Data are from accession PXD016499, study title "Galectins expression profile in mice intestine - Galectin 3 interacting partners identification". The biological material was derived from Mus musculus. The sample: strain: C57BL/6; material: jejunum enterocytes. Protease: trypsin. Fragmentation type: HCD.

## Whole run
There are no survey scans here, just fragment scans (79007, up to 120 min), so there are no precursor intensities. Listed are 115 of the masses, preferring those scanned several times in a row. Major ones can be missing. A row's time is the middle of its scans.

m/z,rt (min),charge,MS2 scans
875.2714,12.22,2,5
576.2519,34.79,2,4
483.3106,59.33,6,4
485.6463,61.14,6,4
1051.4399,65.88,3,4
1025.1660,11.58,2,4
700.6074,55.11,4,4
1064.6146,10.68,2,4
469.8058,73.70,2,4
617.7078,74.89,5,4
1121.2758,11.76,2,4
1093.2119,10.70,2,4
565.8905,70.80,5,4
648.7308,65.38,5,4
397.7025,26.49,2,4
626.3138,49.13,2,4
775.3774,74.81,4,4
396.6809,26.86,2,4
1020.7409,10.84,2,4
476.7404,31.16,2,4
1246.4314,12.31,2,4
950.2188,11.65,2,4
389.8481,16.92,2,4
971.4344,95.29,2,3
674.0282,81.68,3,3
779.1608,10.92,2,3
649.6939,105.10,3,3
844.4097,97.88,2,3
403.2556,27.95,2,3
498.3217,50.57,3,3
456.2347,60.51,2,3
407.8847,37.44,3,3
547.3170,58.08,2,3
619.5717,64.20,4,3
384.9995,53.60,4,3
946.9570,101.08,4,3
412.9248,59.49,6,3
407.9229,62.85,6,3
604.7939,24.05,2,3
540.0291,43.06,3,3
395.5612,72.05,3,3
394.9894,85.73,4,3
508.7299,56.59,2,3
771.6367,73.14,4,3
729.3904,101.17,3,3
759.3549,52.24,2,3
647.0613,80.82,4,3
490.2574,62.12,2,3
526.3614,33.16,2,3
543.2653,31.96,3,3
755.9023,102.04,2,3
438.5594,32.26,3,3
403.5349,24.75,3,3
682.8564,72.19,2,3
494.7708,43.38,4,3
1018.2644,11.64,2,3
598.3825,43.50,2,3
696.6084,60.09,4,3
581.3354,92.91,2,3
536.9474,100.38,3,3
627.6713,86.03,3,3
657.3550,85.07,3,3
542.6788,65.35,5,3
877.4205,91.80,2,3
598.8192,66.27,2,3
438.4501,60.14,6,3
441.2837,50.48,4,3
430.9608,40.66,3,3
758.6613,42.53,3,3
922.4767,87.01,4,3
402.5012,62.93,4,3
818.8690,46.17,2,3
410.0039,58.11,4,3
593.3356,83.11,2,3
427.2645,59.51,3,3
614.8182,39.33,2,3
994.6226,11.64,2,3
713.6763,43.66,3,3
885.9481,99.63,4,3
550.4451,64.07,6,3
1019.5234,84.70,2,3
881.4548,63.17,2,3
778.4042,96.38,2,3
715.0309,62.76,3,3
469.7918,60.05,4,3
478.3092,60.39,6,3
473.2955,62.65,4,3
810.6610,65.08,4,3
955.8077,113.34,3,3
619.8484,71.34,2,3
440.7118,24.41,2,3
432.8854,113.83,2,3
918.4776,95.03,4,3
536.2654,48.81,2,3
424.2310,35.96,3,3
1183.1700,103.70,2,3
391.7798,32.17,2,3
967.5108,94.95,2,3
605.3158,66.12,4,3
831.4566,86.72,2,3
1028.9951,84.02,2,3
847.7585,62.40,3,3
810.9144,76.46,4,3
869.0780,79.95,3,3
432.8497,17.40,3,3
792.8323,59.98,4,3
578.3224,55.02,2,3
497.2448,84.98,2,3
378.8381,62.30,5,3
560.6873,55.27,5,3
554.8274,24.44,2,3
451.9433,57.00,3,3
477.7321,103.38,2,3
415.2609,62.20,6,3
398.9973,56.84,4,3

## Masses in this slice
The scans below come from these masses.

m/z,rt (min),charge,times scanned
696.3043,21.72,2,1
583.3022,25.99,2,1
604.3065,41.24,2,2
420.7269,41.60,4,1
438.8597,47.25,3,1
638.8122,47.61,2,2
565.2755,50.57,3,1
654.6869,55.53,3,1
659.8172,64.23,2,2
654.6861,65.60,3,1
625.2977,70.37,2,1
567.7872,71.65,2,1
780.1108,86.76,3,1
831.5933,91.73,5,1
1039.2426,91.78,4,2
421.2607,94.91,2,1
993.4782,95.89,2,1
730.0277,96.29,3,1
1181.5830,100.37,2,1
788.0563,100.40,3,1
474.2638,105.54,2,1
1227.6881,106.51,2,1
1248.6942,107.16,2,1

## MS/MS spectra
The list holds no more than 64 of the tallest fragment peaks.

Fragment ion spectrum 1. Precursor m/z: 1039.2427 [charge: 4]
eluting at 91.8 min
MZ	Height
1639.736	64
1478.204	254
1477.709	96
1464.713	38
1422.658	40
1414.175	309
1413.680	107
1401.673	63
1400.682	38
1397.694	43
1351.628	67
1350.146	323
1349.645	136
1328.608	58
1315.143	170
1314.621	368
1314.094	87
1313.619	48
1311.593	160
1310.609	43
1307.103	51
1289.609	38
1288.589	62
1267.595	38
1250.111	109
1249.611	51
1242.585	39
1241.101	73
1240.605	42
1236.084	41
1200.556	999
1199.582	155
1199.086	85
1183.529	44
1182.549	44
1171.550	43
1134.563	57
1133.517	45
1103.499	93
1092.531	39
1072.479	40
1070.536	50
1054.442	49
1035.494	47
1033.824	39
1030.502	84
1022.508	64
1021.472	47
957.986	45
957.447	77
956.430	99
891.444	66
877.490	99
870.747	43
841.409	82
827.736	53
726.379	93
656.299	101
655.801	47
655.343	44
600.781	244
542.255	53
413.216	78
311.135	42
Peak identities: 1200.556 y10, 1350.146 b24^2 isotope, 1414.175 b25^2 isotope, 1478.204 b26^2 isotope, 600.781 y10^2, 1311.593 y11-17, 1199.582 b21^2 isotope, 1349.645 b24^2, 1250.111 b22^2 isotope, 1413.680 b25^2, 656.299 y11-17^2, 877.490 b9, 956.430 y8, 1477.709 b26^2, 726.379 y6, 1103.499 y9, 1199.086 b21^2, 841.409 y7, 413.216 y3, 1241.101 b22-17^2, 1639.736 y14-17, 1328.608 y11, 1134.563 b20^2, 542.255 y4, 1249.611 b22^2, 655.801 y11-18^2, 655.343 y5, 1182.549 y10-18, 1183.529 y10-17, 1310.609 y11-18, 1240.605 b22-18^2
Best hit: LTAAQALAHPFFEPFRDPEEETEAQQPFDDALEHEK
Confidence in the match: 90%
Alternative assignments: none found

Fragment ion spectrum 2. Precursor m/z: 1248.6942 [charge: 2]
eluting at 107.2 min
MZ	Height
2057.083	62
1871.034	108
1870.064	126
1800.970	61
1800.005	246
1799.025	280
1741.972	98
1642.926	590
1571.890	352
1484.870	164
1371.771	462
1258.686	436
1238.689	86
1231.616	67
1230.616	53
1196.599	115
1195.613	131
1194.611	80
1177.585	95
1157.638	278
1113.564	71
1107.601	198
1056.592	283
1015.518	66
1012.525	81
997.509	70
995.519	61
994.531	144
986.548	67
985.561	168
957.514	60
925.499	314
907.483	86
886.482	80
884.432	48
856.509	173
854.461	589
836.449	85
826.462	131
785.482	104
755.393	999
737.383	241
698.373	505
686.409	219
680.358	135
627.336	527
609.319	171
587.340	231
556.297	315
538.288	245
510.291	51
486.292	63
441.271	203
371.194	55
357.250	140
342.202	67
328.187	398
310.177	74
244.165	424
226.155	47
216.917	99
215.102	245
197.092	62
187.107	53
Peak identities: 755.393 b8, 1642.926 y16, 854.461 b9, 627.336 b6, 698.373 b7, 1371.771 y13, 1258.686 y12, 244.165 y2, 328.187 b3, 1571.890 y15, 556.297 b5, 925.499 b10, 1056.592 y10, 1799.025 y18, 1157.638 y11, 215.102 b2, 538.288 b5-18, 737.383 b8-18, 587.340 y5, 686.409 y6, 441.271 b4, 1107.601 b12-18, 856.509 y8, 609.319 b6-18, 985.561 y9, 1484.870 y14, 357.250 y3, 680.358 b7-18, 826.462 a9, 1870.064 y19, 785.482 y7, 1238.689 b13, 907.483 b10-18, 836.449 b9-18, 1012.525 b11, 310.177 b3-18, 342.202 int. LLD, 486.292 y4, 197.092 b2-18, 371.194 int. LDAA, 187.107 a2, 226.155 y2-18
Best hit: (ac)-TALLDAAGVASLLTTAEAVVTEIPK
Confidence in the match: 85%
Alternative assignments: none found

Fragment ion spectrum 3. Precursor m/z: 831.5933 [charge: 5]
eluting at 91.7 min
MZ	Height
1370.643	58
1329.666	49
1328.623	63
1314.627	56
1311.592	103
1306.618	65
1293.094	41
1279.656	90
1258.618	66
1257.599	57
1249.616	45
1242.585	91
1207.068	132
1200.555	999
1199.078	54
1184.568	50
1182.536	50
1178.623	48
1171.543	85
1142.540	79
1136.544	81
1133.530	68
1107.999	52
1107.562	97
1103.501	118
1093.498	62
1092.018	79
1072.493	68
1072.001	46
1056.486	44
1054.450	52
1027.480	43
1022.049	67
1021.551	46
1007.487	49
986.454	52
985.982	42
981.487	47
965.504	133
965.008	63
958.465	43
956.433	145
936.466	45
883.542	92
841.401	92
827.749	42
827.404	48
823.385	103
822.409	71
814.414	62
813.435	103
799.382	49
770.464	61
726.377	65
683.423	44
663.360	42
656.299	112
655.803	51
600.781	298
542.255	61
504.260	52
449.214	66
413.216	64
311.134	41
The same neutral mass as scan 1, at another charge and at about the same time. Recurring here: scan 1's y4, y6, y7, y8, y9, y10, y10^2 and y11.
Peak identities: 1200.555 y10, 600.781 y10^2, 956.433 y8, 1103.501 y9, 656.299 y11-17^2, 823.385 y7-18, 1311.592 y11-17, 841.401 y7, 726.377 y6, 413.216 y3, 1328.623 y11, 542.255 y4, 1199.078 b21^2, 655.803 y11-18^2, 1182.536 y10-18, 1249.616 b22^2
Best hit: LTAAQALAHPFFEPFRDPEEETEAQQPFDDALEHEK
Confidence in the match: 90%
Alternative assignments: none found

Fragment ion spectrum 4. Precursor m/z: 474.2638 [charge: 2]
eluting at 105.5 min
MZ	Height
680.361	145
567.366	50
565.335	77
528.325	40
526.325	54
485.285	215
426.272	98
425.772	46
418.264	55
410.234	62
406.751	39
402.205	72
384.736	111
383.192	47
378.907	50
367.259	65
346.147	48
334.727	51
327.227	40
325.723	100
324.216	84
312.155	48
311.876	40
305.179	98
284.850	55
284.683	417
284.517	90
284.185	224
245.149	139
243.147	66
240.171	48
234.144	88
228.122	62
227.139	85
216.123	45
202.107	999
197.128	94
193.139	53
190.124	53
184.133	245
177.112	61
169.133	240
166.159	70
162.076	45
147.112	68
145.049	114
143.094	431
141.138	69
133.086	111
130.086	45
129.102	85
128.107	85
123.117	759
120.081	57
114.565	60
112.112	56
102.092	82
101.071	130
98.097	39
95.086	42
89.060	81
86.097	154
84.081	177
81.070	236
Peak identities: 169.133 a2, 84.081 imm K-17, 86.097 imm L/I, 680.361 y6, 197.128 b2, 129.102 y1-18, 565.335 y5, 147.112 y1, 120.081 imm F, 418.264 y4, 240.171 a3, 383.192 b4, 130.086 y1-17
Best hit: PVADFSAIK
Confidence in the match: 80%
Alternative assignments: none found

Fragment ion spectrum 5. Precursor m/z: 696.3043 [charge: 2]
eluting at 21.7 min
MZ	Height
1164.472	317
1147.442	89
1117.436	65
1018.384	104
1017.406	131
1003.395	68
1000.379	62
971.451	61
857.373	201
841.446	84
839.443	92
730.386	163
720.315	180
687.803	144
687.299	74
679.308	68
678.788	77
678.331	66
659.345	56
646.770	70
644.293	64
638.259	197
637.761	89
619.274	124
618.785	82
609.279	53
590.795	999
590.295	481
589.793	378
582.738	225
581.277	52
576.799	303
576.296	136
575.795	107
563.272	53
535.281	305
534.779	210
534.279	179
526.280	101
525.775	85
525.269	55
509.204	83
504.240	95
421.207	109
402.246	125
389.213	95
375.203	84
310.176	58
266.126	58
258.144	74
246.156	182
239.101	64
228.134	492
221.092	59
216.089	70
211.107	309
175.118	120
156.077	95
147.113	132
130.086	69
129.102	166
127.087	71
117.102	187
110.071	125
Peak identities: 228.134 b2, 1164.472 y9, 211.107 b2-17, 582.738 y9^2, 857.373 y7, 638.259 y10-17^2, 720.315 y6, 129.102 y1-18, 147.113 y1, 1017.406 y8, 110.071 imm H, 619.274 y5, 504.240 y4, 389.213 y3, 637.761 y10-18^2, 1147.442 y9-17, 375.203 b3, 509.204 y8^2, 687.299 precursor-18^2, 258.144 y2-17, 646.770 y10^2, 130.086 y1-17, 1003.395 b8, 1117.436 b9, 1000.379 y8-17
Best hit: VQFC(cam)HTDDNQK
Confidence in the match: 99%
Alternative assignments: none found

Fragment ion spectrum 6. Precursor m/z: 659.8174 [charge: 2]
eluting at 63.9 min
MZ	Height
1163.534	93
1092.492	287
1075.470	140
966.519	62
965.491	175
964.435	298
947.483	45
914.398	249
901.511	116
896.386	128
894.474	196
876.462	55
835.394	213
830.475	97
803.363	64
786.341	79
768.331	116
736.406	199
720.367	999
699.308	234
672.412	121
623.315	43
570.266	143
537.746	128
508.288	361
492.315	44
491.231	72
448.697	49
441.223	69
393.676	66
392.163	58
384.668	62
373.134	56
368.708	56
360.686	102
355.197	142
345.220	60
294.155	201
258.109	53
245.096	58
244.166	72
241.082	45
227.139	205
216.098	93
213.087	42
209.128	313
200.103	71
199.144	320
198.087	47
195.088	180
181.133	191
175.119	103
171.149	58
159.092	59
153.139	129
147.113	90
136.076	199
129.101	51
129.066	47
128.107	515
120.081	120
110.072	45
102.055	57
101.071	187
Peak identities: 720.367 y6, 128.107 a1, 508.288 y4, 199.144 a2, 209.128 b2-18, 964.435 y8, 1092.492 y9, 835.394 y7, 227.139 b2, 136.076 imm Y, 101.071 imm Q, 355.197 b3, 1075.470 y9-17, 537.746 y9-18^2, 175.119 y1, 360.686 y6^2, 1163.534 y10, 200.103 int. AQ, 102.055 imm E, 373.134 int. QED, 258.109 int. QE, 623.315 y5, 213.087 int. DP
Best hit: (ac)-LAQEDPDYGLR
Confidence in the match: 85%
Alternative assignments: none found

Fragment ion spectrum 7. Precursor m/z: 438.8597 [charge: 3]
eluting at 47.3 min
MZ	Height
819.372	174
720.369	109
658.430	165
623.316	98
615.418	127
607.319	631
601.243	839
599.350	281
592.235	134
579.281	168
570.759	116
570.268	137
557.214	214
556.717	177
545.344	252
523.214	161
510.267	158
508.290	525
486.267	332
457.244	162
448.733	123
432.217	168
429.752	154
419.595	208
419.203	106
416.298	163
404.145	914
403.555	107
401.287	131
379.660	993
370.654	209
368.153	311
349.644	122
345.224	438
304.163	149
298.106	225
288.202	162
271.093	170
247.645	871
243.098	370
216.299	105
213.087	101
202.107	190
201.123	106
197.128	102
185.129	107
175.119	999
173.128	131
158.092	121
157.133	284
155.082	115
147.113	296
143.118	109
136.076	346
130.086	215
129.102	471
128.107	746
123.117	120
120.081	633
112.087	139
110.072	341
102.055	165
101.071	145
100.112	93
Against scan 6, this peptide measures about 4.06 Da lighter. The peaks in common include scan 6's y1, y4, y5 and y6.
Peak identities: 175.119 y1, 601.243 y10^2, 508.290 y4, 345.224 y3, 136.076 imm Y, 157.133 a2, 557.214 y9-17^2, 556.717 y9-18^2, 102.055 imm E, 288.202 y2, 101.071 imm Q, 112.087 imm R-17, 592.235 y10-18^2, 158.092 y1-17, 720.369 y6, 185.129 b2, 623.316 y5
Best hit: LAQEDPDYGLR and a calcium ion in place of two protons (+37.947 Da), position not fixed by the fragments
Confidence in the match: 90%
Alternative assignments: none found

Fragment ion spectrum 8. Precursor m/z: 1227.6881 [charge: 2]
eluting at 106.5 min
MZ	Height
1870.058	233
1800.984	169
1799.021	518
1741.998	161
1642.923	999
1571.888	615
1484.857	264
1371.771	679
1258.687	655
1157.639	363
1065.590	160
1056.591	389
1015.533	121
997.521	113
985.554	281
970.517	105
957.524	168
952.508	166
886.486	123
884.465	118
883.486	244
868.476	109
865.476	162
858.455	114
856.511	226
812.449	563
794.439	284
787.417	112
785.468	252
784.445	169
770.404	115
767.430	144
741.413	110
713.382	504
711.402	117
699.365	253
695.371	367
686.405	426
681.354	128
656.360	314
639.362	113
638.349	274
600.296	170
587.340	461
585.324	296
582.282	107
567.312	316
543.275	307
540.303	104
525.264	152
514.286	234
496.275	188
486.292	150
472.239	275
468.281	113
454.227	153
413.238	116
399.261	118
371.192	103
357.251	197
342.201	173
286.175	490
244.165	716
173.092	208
Against scan 2, this peptide measures about 42.01 Da lighter. Shared peaks include that scan's y11, y12, y13, y14, y15, y16, y18 and y19. Shifted by that mass: that scan's b2 to 173.092, b3 to 286.175, b4 to 399.261, b5 to 514.286, b6 to 585.324.
Peak identities: 1642.923 y16, 244.165 y2, 1371.771 y13, 1258.687 y12, 1571.888 y15, 812.449 b9, 1799.021 y18, 713.382 b8, 286.175 b3, 587.340 y5, 686.405 y6, 1056.591 y10, 695.371 b8-18, 1157.639 y11, 567.312 b6-18, 656.360 b7, 585.324 b6, 794.439 b9-18, 985.554 y9, 638.349 b7-18, 1484.857 y14, 785.468 y7, 883.486 b10, 514.286 b5, 1870.058 y19, 856.511 y8, 173.092 b2, 357.251 y3, 496.275 b5-18, 342.201 int. LLD, 952.508 b11-18, 865.476 b10-18, 1741.998 y17, 1065.590 b12-18, 486.292 y4, 399.261 b4, 413.238 int. ALLD, 468.281 y4-18, 970.517 b11, 371.192 int. LDAA
Best hit: TALLDAAGVASLLTTAEAVVTEIPK
Confidence in the match: 99%
Alternative assignments: none found

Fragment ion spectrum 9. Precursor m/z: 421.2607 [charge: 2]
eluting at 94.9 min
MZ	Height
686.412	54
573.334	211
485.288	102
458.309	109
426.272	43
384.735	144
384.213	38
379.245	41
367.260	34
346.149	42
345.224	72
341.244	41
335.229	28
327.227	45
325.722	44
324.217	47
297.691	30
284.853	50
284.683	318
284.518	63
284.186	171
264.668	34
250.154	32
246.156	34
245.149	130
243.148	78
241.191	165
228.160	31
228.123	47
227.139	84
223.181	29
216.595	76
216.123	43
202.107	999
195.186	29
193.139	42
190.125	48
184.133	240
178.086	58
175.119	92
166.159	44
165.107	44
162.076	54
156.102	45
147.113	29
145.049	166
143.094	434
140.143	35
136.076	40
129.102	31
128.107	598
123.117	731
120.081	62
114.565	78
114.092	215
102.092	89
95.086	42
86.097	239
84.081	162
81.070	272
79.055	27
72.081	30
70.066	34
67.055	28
Peak identities: 128.107 a1, 86.097 imm L/I, 573.334 y5, 241.191 a2, 458.309 y4, 175.119 y1, 345.224 y3, 686.412 y6, 156.102 b1, 384.213 b3, 246.156 y2, 72.081 imm V
Best hit: (ac)-LLDIVAR
Confidence in the match: 75%
Alternative assignments: none found

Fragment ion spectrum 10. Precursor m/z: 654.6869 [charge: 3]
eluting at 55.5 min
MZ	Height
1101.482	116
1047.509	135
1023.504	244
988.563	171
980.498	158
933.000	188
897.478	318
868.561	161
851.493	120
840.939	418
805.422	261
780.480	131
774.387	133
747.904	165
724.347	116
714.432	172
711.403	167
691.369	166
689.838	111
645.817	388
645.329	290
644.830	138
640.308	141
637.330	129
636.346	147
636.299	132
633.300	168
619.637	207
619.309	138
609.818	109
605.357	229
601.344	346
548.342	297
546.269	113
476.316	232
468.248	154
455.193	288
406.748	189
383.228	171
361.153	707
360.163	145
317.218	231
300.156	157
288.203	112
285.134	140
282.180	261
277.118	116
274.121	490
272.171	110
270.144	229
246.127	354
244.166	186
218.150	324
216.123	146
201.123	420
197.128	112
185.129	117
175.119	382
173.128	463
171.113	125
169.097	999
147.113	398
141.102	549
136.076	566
Peak identities: 169.097 b2, 136.076 imm Y, 141.102 a2, 201.123 y2-17, 840.939 y15^2, 147.113 y1, 218.150 y2, 897.478 y16^2, 805.422 y14^2, 282.180 b3, 317.218 y3, 933.000 y17^2, 988.563 y9, 691.369 y12^2, 747.904 y13^2, 300.156 int. IAD, 468.248 b5, 780.480 y7, 724.347 b13^2
Best hit: PAIADIYTEHAHQVVVAK
Confidence in the match: 99%
Alternative assignments: none found

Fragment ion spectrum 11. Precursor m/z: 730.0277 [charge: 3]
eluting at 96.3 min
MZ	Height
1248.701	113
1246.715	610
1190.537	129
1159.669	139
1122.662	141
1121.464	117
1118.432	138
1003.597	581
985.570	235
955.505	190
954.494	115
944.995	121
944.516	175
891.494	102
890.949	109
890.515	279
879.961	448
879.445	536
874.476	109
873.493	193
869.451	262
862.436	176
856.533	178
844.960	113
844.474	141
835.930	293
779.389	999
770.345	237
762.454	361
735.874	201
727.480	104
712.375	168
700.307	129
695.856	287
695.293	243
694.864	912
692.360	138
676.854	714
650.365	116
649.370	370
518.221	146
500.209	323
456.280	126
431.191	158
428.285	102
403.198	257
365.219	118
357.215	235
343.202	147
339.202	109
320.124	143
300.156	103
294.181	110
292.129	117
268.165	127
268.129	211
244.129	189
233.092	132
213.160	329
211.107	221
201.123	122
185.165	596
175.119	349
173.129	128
Peak identities: 779.389 y13^2, 879.445 y15^2, 175.119 y1, 500.209 b5-18, 835.930 y14^2, 403.198 a4, 985.570 y8, 211.107 b2, 268.129 b3, 735.874 y12^2, 856.533 y7, 431.191 b4, 518.221 b5, 692.360 y11^2, 727.480 y6
Best hit: IN(-nh3)GYSISSC(cam)THEEVINLIR
Confidence in the match: 70%
Alternative assignments: none found

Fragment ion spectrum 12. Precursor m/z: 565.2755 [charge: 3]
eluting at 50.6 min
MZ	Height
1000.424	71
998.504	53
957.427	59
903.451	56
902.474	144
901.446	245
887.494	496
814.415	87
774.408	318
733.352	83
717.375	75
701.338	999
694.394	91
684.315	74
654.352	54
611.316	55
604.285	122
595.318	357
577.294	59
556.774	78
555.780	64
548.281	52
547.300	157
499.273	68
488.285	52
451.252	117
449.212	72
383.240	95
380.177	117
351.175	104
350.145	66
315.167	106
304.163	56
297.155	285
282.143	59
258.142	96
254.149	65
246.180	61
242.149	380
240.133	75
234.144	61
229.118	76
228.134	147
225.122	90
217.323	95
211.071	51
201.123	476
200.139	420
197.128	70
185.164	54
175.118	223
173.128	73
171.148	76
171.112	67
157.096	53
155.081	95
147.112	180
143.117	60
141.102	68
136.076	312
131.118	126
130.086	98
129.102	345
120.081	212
Peak identities: 201.123 a2, 595.318 y5, 129.102 y1-18, 120.081 imm F, 147.112 y1, 130.086 y1-17, 258.142 a3, 383.240 y3, 694.394 y6, 733.352 y13^2, 229.118 b2, 684.315 b6, 449.212 int. VPDH, 1000.424 b9, 350.145 int. PDH, 246.180 y2
Best hit: DIGNHFGC(cam)VVPDHVK
Confidence in the match: 99%
Alternative assignments: none found

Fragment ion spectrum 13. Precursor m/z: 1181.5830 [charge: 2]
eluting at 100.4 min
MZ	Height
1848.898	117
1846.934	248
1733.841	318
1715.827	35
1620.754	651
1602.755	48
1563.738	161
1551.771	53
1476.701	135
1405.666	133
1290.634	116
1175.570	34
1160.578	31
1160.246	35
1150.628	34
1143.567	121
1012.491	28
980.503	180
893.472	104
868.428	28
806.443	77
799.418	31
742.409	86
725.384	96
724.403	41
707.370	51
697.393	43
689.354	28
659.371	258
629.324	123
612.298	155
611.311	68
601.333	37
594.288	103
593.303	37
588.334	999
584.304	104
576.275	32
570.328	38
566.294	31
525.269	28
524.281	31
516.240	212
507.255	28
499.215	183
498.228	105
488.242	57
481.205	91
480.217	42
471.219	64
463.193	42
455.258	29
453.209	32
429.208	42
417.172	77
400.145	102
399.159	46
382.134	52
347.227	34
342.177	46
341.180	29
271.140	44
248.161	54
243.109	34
Peak identities: 588.334 y6, 1620.754 y16, 1733.841 y17, 659.371 y7, 1846.934 y18, 516.240 b6, 499.215 b6-17, 980.503 y10, 1563.738 y15, 612.298 b7-17, 1476.701 y14, 1405.666 y13, 629.324 b7, 1143.567 y11, 1290.634 y12, 498.228 b6-18, 893.472 y9, 400.145 b5-17, 725.384 b8-17, 742.409 b8, 806.443 y8, 417.172 b5, 611.311 b7-18, 488.242 a6, 248.161 y2, 1602.755 y16-18, 399.159 b5-18, 342.177 int. AGNV, 271.140 int. GNV, 724.403 b8-18, 570.328 y6-18, 601.333 a7, 1715.827 y17-18, 243.109 int. AGN, 347.227 y3, 341.180 int. PGSV
Best hit: SSAGNVLLGSADFYSSFAPGSVTK
Confidence in the match: 99%
Alternative assignments: none found

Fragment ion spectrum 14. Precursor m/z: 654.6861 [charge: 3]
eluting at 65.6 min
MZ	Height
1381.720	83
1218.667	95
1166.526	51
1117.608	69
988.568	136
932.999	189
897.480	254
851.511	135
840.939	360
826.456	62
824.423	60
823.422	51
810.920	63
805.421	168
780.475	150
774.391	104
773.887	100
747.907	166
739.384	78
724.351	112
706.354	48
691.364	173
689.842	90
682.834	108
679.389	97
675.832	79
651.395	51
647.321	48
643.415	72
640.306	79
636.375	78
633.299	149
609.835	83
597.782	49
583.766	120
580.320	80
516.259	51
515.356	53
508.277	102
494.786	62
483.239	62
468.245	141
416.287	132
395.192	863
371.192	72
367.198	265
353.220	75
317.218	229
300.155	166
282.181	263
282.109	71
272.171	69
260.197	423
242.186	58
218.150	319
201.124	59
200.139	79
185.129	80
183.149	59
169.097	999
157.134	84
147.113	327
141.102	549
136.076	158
The same precursor as scan 10, but 10 min later. Recurring here: scan 10's y7, y9, y12^2, y13^2, y14^2, y15^2, y16^2 and y17^2.
Peak identities: 169.097 b2, 141.102 a2, 840.939 y15^2, 147.113 y1, 218.150 y2, 282.181 b3, 897.480 y16^2, 317.218 y3, 932.999 y17^2, 691.364 y12^2, 805.421 y14^2, 300.155 int. IAD, 747.907 y13^2, 136.076 imm Y, 780.475 y7, 468.245 b5, 988.568 y9, 851.511 y8, 416.287 y4, 724.351 b13^2, 774.391 b14^2 isotope, 773.887 b14^2, 1218.667 y11, 157.134 int. AI-28, 1381.720 y12, 609.835 y11^2, 185.129 int. AI, 200.139 y2-18, 353.220 b4, 371.192 int. AIAD, 643.415 y6, 1117.608 y10, 494.786 y9^2, 201.124 y2-17, 515.356 y5, 823.422 b15^2
Best hit: PAIADIYTEHAHQVVVAK
Confidence in the match: 99%
Alternative assignments: none found

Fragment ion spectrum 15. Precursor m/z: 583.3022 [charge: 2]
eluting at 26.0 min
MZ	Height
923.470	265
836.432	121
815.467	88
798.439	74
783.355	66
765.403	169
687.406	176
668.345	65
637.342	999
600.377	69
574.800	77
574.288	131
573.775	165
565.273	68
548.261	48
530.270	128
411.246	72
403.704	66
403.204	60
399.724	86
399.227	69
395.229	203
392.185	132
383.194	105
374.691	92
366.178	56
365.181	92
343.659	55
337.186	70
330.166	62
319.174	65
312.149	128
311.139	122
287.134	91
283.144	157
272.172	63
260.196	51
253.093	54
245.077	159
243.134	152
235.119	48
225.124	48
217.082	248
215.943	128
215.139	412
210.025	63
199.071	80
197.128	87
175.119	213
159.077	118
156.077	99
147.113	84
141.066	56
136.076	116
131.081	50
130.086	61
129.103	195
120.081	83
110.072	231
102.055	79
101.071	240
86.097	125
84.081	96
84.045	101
Peak identities: 637.342 y5, 215.139 a2, 923.470 y8, 101.071 imm Q, 110.072 imm H, 175.119 y1, 765.403 y6, 243.134 b2, 86.097 imm L/I, 836.432 y7, 159.077 int. SA, 383.194 b4-18, 84.045 imm E-18, 374.691 y6-17^2, 287.134 int. SAQ, 102.055 a1, 411.246 y3, 319.174 y5^2, 330.166 b3, 366.178 int. EVH, 141.066 int. SA-18, 131.081 int. SA-28, 225.124 b2-18
Best hit: ELSAQPEVHR
Confidence in the match: 99%
Alternative assignments: none found

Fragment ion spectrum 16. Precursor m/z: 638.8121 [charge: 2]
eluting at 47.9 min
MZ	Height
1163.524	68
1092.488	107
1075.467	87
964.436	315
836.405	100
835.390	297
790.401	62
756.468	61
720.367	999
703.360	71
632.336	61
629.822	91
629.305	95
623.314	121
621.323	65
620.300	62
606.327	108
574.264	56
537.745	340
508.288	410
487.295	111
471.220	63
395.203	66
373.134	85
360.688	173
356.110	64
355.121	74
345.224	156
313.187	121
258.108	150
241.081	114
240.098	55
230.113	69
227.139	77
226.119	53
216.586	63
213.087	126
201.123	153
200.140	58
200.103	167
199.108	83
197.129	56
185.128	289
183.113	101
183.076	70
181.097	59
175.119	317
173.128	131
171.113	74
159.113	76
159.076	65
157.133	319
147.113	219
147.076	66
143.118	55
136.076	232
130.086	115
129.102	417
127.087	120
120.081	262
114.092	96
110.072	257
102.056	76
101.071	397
Compared with scan 7, this peptide measures about 37.95 Da lighter. The peaks in common include scan 7's b2, y1, y3, y4, y5 and y6.
Peak identities: 720.367 y6, 508.288 y4, 101.071 imm Q, 537.745 y9-18^2, 157.133 a2, 175.119 y1, 964.436 y8, 835.390 y7, 185.128 b2, 136.076 imm Y, 360.688 y6^2, 200.103 int. AQ, 345.224 y3, 258.108 int. QE, 213.087 int. DP, 313.187 b3, 623.314 y5, 1092.488 y9, 1075.467 y9-17, 373.134 int. QED, 102.056 imm E, 171.113 int. GL, 355.121 int. QED-18, 230.113 int. QE-28, 1163.524 y10, 143.118 int. GL-28, 240.098 int. QE-18
Best hit: LAQEDPDYGLR
Confidence in the match: 99%
Alternative assignments: none found

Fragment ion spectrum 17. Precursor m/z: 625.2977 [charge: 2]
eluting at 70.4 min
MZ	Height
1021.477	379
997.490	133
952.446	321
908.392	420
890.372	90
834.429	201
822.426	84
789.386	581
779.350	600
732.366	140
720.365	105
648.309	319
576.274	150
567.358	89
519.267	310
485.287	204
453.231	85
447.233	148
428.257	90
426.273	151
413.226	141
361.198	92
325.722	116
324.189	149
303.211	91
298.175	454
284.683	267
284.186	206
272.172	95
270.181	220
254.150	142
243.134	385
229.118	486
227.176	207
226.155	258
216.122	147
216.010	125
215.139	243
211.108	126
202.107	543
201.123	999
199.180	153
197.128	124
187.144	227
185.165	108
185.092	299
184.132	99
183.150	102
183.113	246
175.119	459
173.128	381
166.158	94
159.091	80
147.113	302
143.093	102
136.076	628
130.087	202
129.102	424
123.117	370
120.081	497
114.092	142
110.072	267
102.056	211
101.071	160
Peak identities: 201.123 a2, 779.350 y6, 229.118 b2, 175.119 y1, 908.392 y7, 1021.477 y8, 648.309 y5, 519.267 y4, 102.056 a1, 324.189 b3-18, 211.108 b2-18, 361.198 y2, 453.231 b4-18, 159.091 imm W
Best hit: EVLEMESAWR
Confidence in the match: 99%
Alternative assignments: none found

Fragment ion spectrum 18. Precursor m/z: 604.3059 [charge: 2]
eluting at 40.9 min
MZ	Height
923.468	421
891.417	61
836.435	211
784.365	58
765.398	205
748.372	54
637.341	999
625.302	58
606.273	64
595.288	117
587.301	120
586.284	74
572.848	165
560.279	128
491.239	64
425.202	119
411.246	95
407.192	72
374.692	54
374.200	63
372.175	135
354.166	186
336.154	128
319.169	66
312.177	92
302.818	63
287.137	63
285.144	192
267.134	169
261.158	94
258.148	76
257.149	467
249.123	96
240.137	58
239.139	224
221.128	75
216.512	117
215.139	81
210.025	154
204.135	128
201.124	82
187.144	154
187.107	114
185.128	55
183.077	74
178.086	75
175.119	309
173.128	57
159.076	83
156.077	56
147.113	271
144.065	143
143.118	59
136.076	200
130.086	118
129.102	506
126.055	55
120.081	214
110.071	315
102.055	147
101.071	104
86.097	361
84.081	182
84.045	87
Compared with scan 15, the neutral mass is about 42.01 Da heavier. The peaks in common include scan 15's y1, y3, y5, y6, y7 and y8. Shifted by that mass: that scan's b2 to 285.144, b3 to 372.175.
Peak identities: 637.341 y5, 257.149 a2, 923.468 y8, 86.097 imm L/I, 110.071 imm H, 175.119 y1, 836.435 y7, 765.398 y6, 285.144 b2, 354.166 b3-18, 267.134 b2-18, 102.055 imm E, 144.065 a1, 372.175 b3, 425.202 b4-18, 101.071 imm Q, 411.246 y3, 312.177 y2, 84.045 imm E-18, 159.076 int. SA, 201.124 int. LS, 374.200 y6-18^2, 287.137 int. SAQ, 173.128 int. LS-28, 748.372 y6-17, 374.692 y6-17^2
Best hit: (ac)-ELSAQPEVHR
Confidence in the match: 65%
Alternative assignments: none found

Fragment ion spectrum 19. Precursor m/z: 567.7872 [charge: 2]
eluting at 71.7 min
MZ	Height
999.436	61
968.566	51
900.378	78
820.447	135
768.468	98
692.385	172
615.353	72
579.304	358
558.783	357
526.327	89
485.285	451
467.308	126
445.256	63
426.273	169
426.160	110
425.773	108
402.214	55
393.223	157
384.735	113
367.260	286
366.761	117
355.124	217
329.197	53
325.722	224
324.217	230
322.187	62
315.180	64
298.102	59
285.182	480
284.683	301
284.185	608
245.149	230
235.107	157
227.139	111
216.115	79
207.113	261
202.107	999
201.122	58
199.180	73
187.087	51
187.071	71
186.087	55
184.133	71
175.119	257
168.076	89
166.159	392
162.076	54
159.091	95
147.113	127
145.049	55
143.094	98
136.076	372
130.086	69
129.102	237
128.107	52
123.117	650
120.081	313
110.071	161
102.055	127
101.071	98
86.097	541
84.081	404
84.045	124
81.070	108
Peak identities: 86.097 imm L/I, 579.304 y4, 558.783 precursor-18^2, 120.081 imm F, 175.119 y1, 355.124 b4-17, 692.385 y5, 393.223 y3, 820.447 y7, 102.055 imm E, 84.045 imm E-18, 426.160 b5-17, 101.071 a1, 159.091 imm W, 168.076 b2-18, 322.187 y2, 298.102 b3-17, 186.087 b2, 402.214 y7-17^2
Best hit: QGEGAIWAFR
Confidence in the match: 99%
Alternative assignments: none found

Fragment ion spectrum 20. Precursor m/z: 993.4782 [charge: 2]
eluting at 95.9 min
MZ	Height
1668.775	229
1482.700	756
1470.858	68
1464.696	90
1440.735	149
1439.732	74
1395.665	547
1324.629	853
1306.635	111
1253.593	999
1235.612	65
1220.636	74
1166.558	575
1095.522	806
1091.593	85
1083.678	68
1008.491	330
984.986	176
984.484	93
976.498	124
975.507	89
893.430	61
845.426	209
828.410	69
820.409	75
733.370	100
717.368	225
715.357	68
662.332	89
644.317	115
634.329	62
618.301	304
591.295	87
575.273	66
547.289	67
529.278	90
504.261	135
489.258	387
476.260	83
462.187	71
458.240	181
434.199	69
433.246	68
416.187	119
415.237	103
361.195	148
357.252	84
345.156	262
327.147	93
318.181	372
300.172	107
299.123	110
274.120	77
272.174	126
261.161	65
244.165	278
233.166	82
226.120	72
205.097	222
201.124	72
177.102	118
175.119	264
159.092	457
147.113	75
Peak identities: 1253.593 y11, 1324.629 y12, 1095.522 y9, 1482.700 y14, 1166.558 y10, 1395.665 y13, 159.092 imm W, 489.258 y4, 318.181 b3, 1008.491 y8, 618.301 y5, 175.119 y1, 345.156 int. WSA, 1668.775 y15, 717.368 y6, 205.097 b2, 845.426 y7, 458.240 int. IWSA, 361.195 y2, 504.261 b4, 177.102 a2, 644.317 b6-18, 300.172 b3-18, 733.370 b7, 327.147 int. WSA-18, 1464.696 y14-18, 662.332 b6, 591.295 b5, 233.166 int. FI-28, 274.120 int. WS, 715.357 b7-18, 575.273 y10-17^2, 261.161 int. FI
Best hit: GFIWSAASASYQVEGAWR
Confidence in the match: 99%
Alternative assignments: none found

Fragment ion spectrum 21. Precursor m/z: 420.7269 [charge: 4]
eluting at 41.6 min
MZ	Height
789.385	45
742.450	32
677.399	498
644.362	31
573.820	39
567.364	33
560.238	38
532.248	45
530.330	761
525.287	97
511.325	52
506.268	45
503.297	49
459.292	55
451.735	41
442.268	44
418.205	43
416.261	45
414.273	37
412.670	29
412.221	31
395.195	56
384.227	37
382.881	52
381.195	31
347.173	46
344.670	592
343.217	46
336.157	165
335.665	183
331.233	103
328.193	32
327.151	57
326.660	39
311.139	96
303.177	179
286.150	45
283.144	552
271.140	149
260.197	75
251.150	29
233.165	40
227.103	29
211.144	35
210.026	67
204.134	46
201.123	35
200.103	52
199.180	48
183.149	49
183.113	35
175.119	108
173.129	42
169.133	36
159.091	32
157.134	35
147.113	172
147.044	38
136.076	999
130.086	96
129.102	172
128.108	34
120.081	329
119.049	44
Peak identities: 120.081 imm F, 303.177 y2, 175.119 y1, 395.195 b6^2, 503.297 y4, 199.180 a2, 506.268 y8-17^2, 416.261 y3, 286.150 y2-17, 789.385 b6, 451.735 b7^2, 381.195 y6-17^2
Best hit: LIHC(cam)QHIFQSIQR
Confidence in the match: 90%
Alternative assignments: none found

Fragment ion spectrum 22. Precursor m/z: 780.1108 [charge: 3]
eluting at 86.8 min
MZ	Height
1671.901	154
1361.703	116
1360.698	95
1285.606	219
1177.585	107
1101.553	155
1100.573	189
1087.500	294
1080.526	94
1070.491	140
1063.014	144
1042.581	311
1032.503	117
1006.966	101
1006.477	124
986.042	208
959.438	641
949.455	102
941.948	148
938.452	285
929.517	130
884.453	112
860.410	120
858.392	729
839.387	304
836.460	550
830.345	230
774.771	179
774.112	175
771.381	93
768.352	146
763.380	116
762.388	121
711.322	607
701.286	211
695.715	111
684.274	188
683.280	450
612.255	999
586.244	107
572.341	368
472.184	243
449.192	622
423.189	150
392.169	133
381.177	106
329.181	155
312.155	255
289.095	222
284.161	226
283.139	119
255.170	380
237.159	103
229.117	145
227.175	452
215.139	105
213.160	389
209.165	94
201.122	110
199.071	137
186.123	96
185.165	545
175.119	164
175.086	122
Peak identities: 836.460 y14^2, 227.175 a2, 255.170 b2, 572.341 y5, 1042.581 y18^2, 986.042 y17^2, 1100.573 y9, 774.112 precursor-18^3, 329.181 int. TNI, 1671.901 y14, 237.159 b2-18
Best hit: (ac)-LVINGKPITIFQERDPTNIK
Confidence in the match: 35%
Alternative assignments: none found

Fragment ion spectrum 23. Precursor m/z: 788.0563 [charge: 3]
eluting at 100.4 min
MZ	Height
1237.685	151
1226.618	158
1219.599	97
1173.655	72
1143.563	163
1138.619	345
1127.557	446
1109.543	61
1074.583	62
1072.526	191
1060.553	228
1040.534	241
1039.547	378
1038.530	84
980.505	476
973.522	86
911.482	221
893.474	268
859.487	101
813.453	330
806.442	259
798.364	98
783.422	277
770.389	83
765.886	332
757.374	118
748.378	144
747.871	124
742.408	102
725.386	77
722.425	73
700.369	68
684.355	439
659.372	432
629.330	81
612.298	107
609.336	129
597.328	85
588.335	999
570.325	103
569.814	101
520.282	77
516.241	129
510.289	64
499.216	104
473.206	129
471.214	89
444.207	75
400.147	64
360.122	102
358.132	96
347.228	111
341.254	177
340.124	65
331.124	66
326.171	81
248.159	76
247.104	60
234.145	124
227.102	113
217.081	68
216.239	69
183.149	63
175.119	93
The same neutral mass as scan 13, at another charge and at about the same time. Recurring here: that scan's y2, y3, y6, y7, y8, y9, y10 and y11.
Peak identities: 588.335 y6, 980.505 y10, 659.372 y7, 893.474 y9, 806.442 y8, 1072.526 b12, 1143.563 y11, 516.241 b6, 347.228 y3, 612.298 b7-17, 499.216 b6-17, 570.325 y6-18, 742.408 b8, 1219.599 b13, 629.330 b7, 725.386 b8-17, 248.159 y2, 331.124 int. GSAD, 400.147 b5-17
Best hit: SSAGNVLLGSADFYSSFAPGSVTK
Confidence in the match: 99%
Alternative assignments: none found

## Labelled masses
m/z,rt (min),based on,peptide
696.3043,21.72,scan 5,VQFC(cam)HTDDNQK
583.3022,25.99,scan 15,ELSAQPEVHR
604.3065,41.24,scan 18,(ac)-ELSAQPEVHR (uncertain)
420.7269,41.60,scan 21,LIHC(cam)QHIFQSIQR
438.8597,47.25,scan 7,"LAQEDPDYGLR, carrying a calcium ion in place of two protons (+37.947 Da) at an undetermined site"
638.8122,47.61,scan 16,LAQEDPDYGLR
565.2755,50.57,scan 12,DIGNHFGC(cam)VVPDHVK
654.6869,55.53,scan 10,PAIADIYTEHAHQVVVAK
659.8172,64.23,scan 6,(ac)-LAQEDPDYGLR
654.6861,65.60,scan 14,PAIADIYTEHAHQVVVAK
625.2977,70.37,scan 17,EVLEMESAWR
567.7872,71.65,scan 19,QGEGAIWAFR
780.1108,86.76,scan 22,(ac)-LVINGKPITIFQERDPTNIK (only a guess)
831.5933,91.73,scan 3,LTAAQALAHPFFEPFRDPEEETEAQQPFDDALEHEK
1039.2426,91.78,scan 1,LTAAQALAHPFFEPFRDPEEETEAQQPFDDALEHEK
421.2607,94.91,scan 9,(ac)-LLDIVAR (uncertain)
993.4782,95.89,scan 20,GFIWSAASASYQVEGAWR
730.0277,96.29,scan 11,IN(-nh3)GYSISSC(cam)THEEVINLIR (uncertain)
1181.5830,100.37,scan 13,SSAGNVLLGSADFYSSFAPGSVTK
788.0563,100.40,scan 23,SSAGNVLLGSADFYSSFAPGSVTK
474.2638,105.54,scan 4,PVADFSAIK (uncertain)
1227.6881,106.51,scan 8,TALLDAAGVASLLTTAEAVVTEIPK
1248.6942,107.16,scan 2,(ac)-TALLDAAGVASLLTTAEAVVTEIPK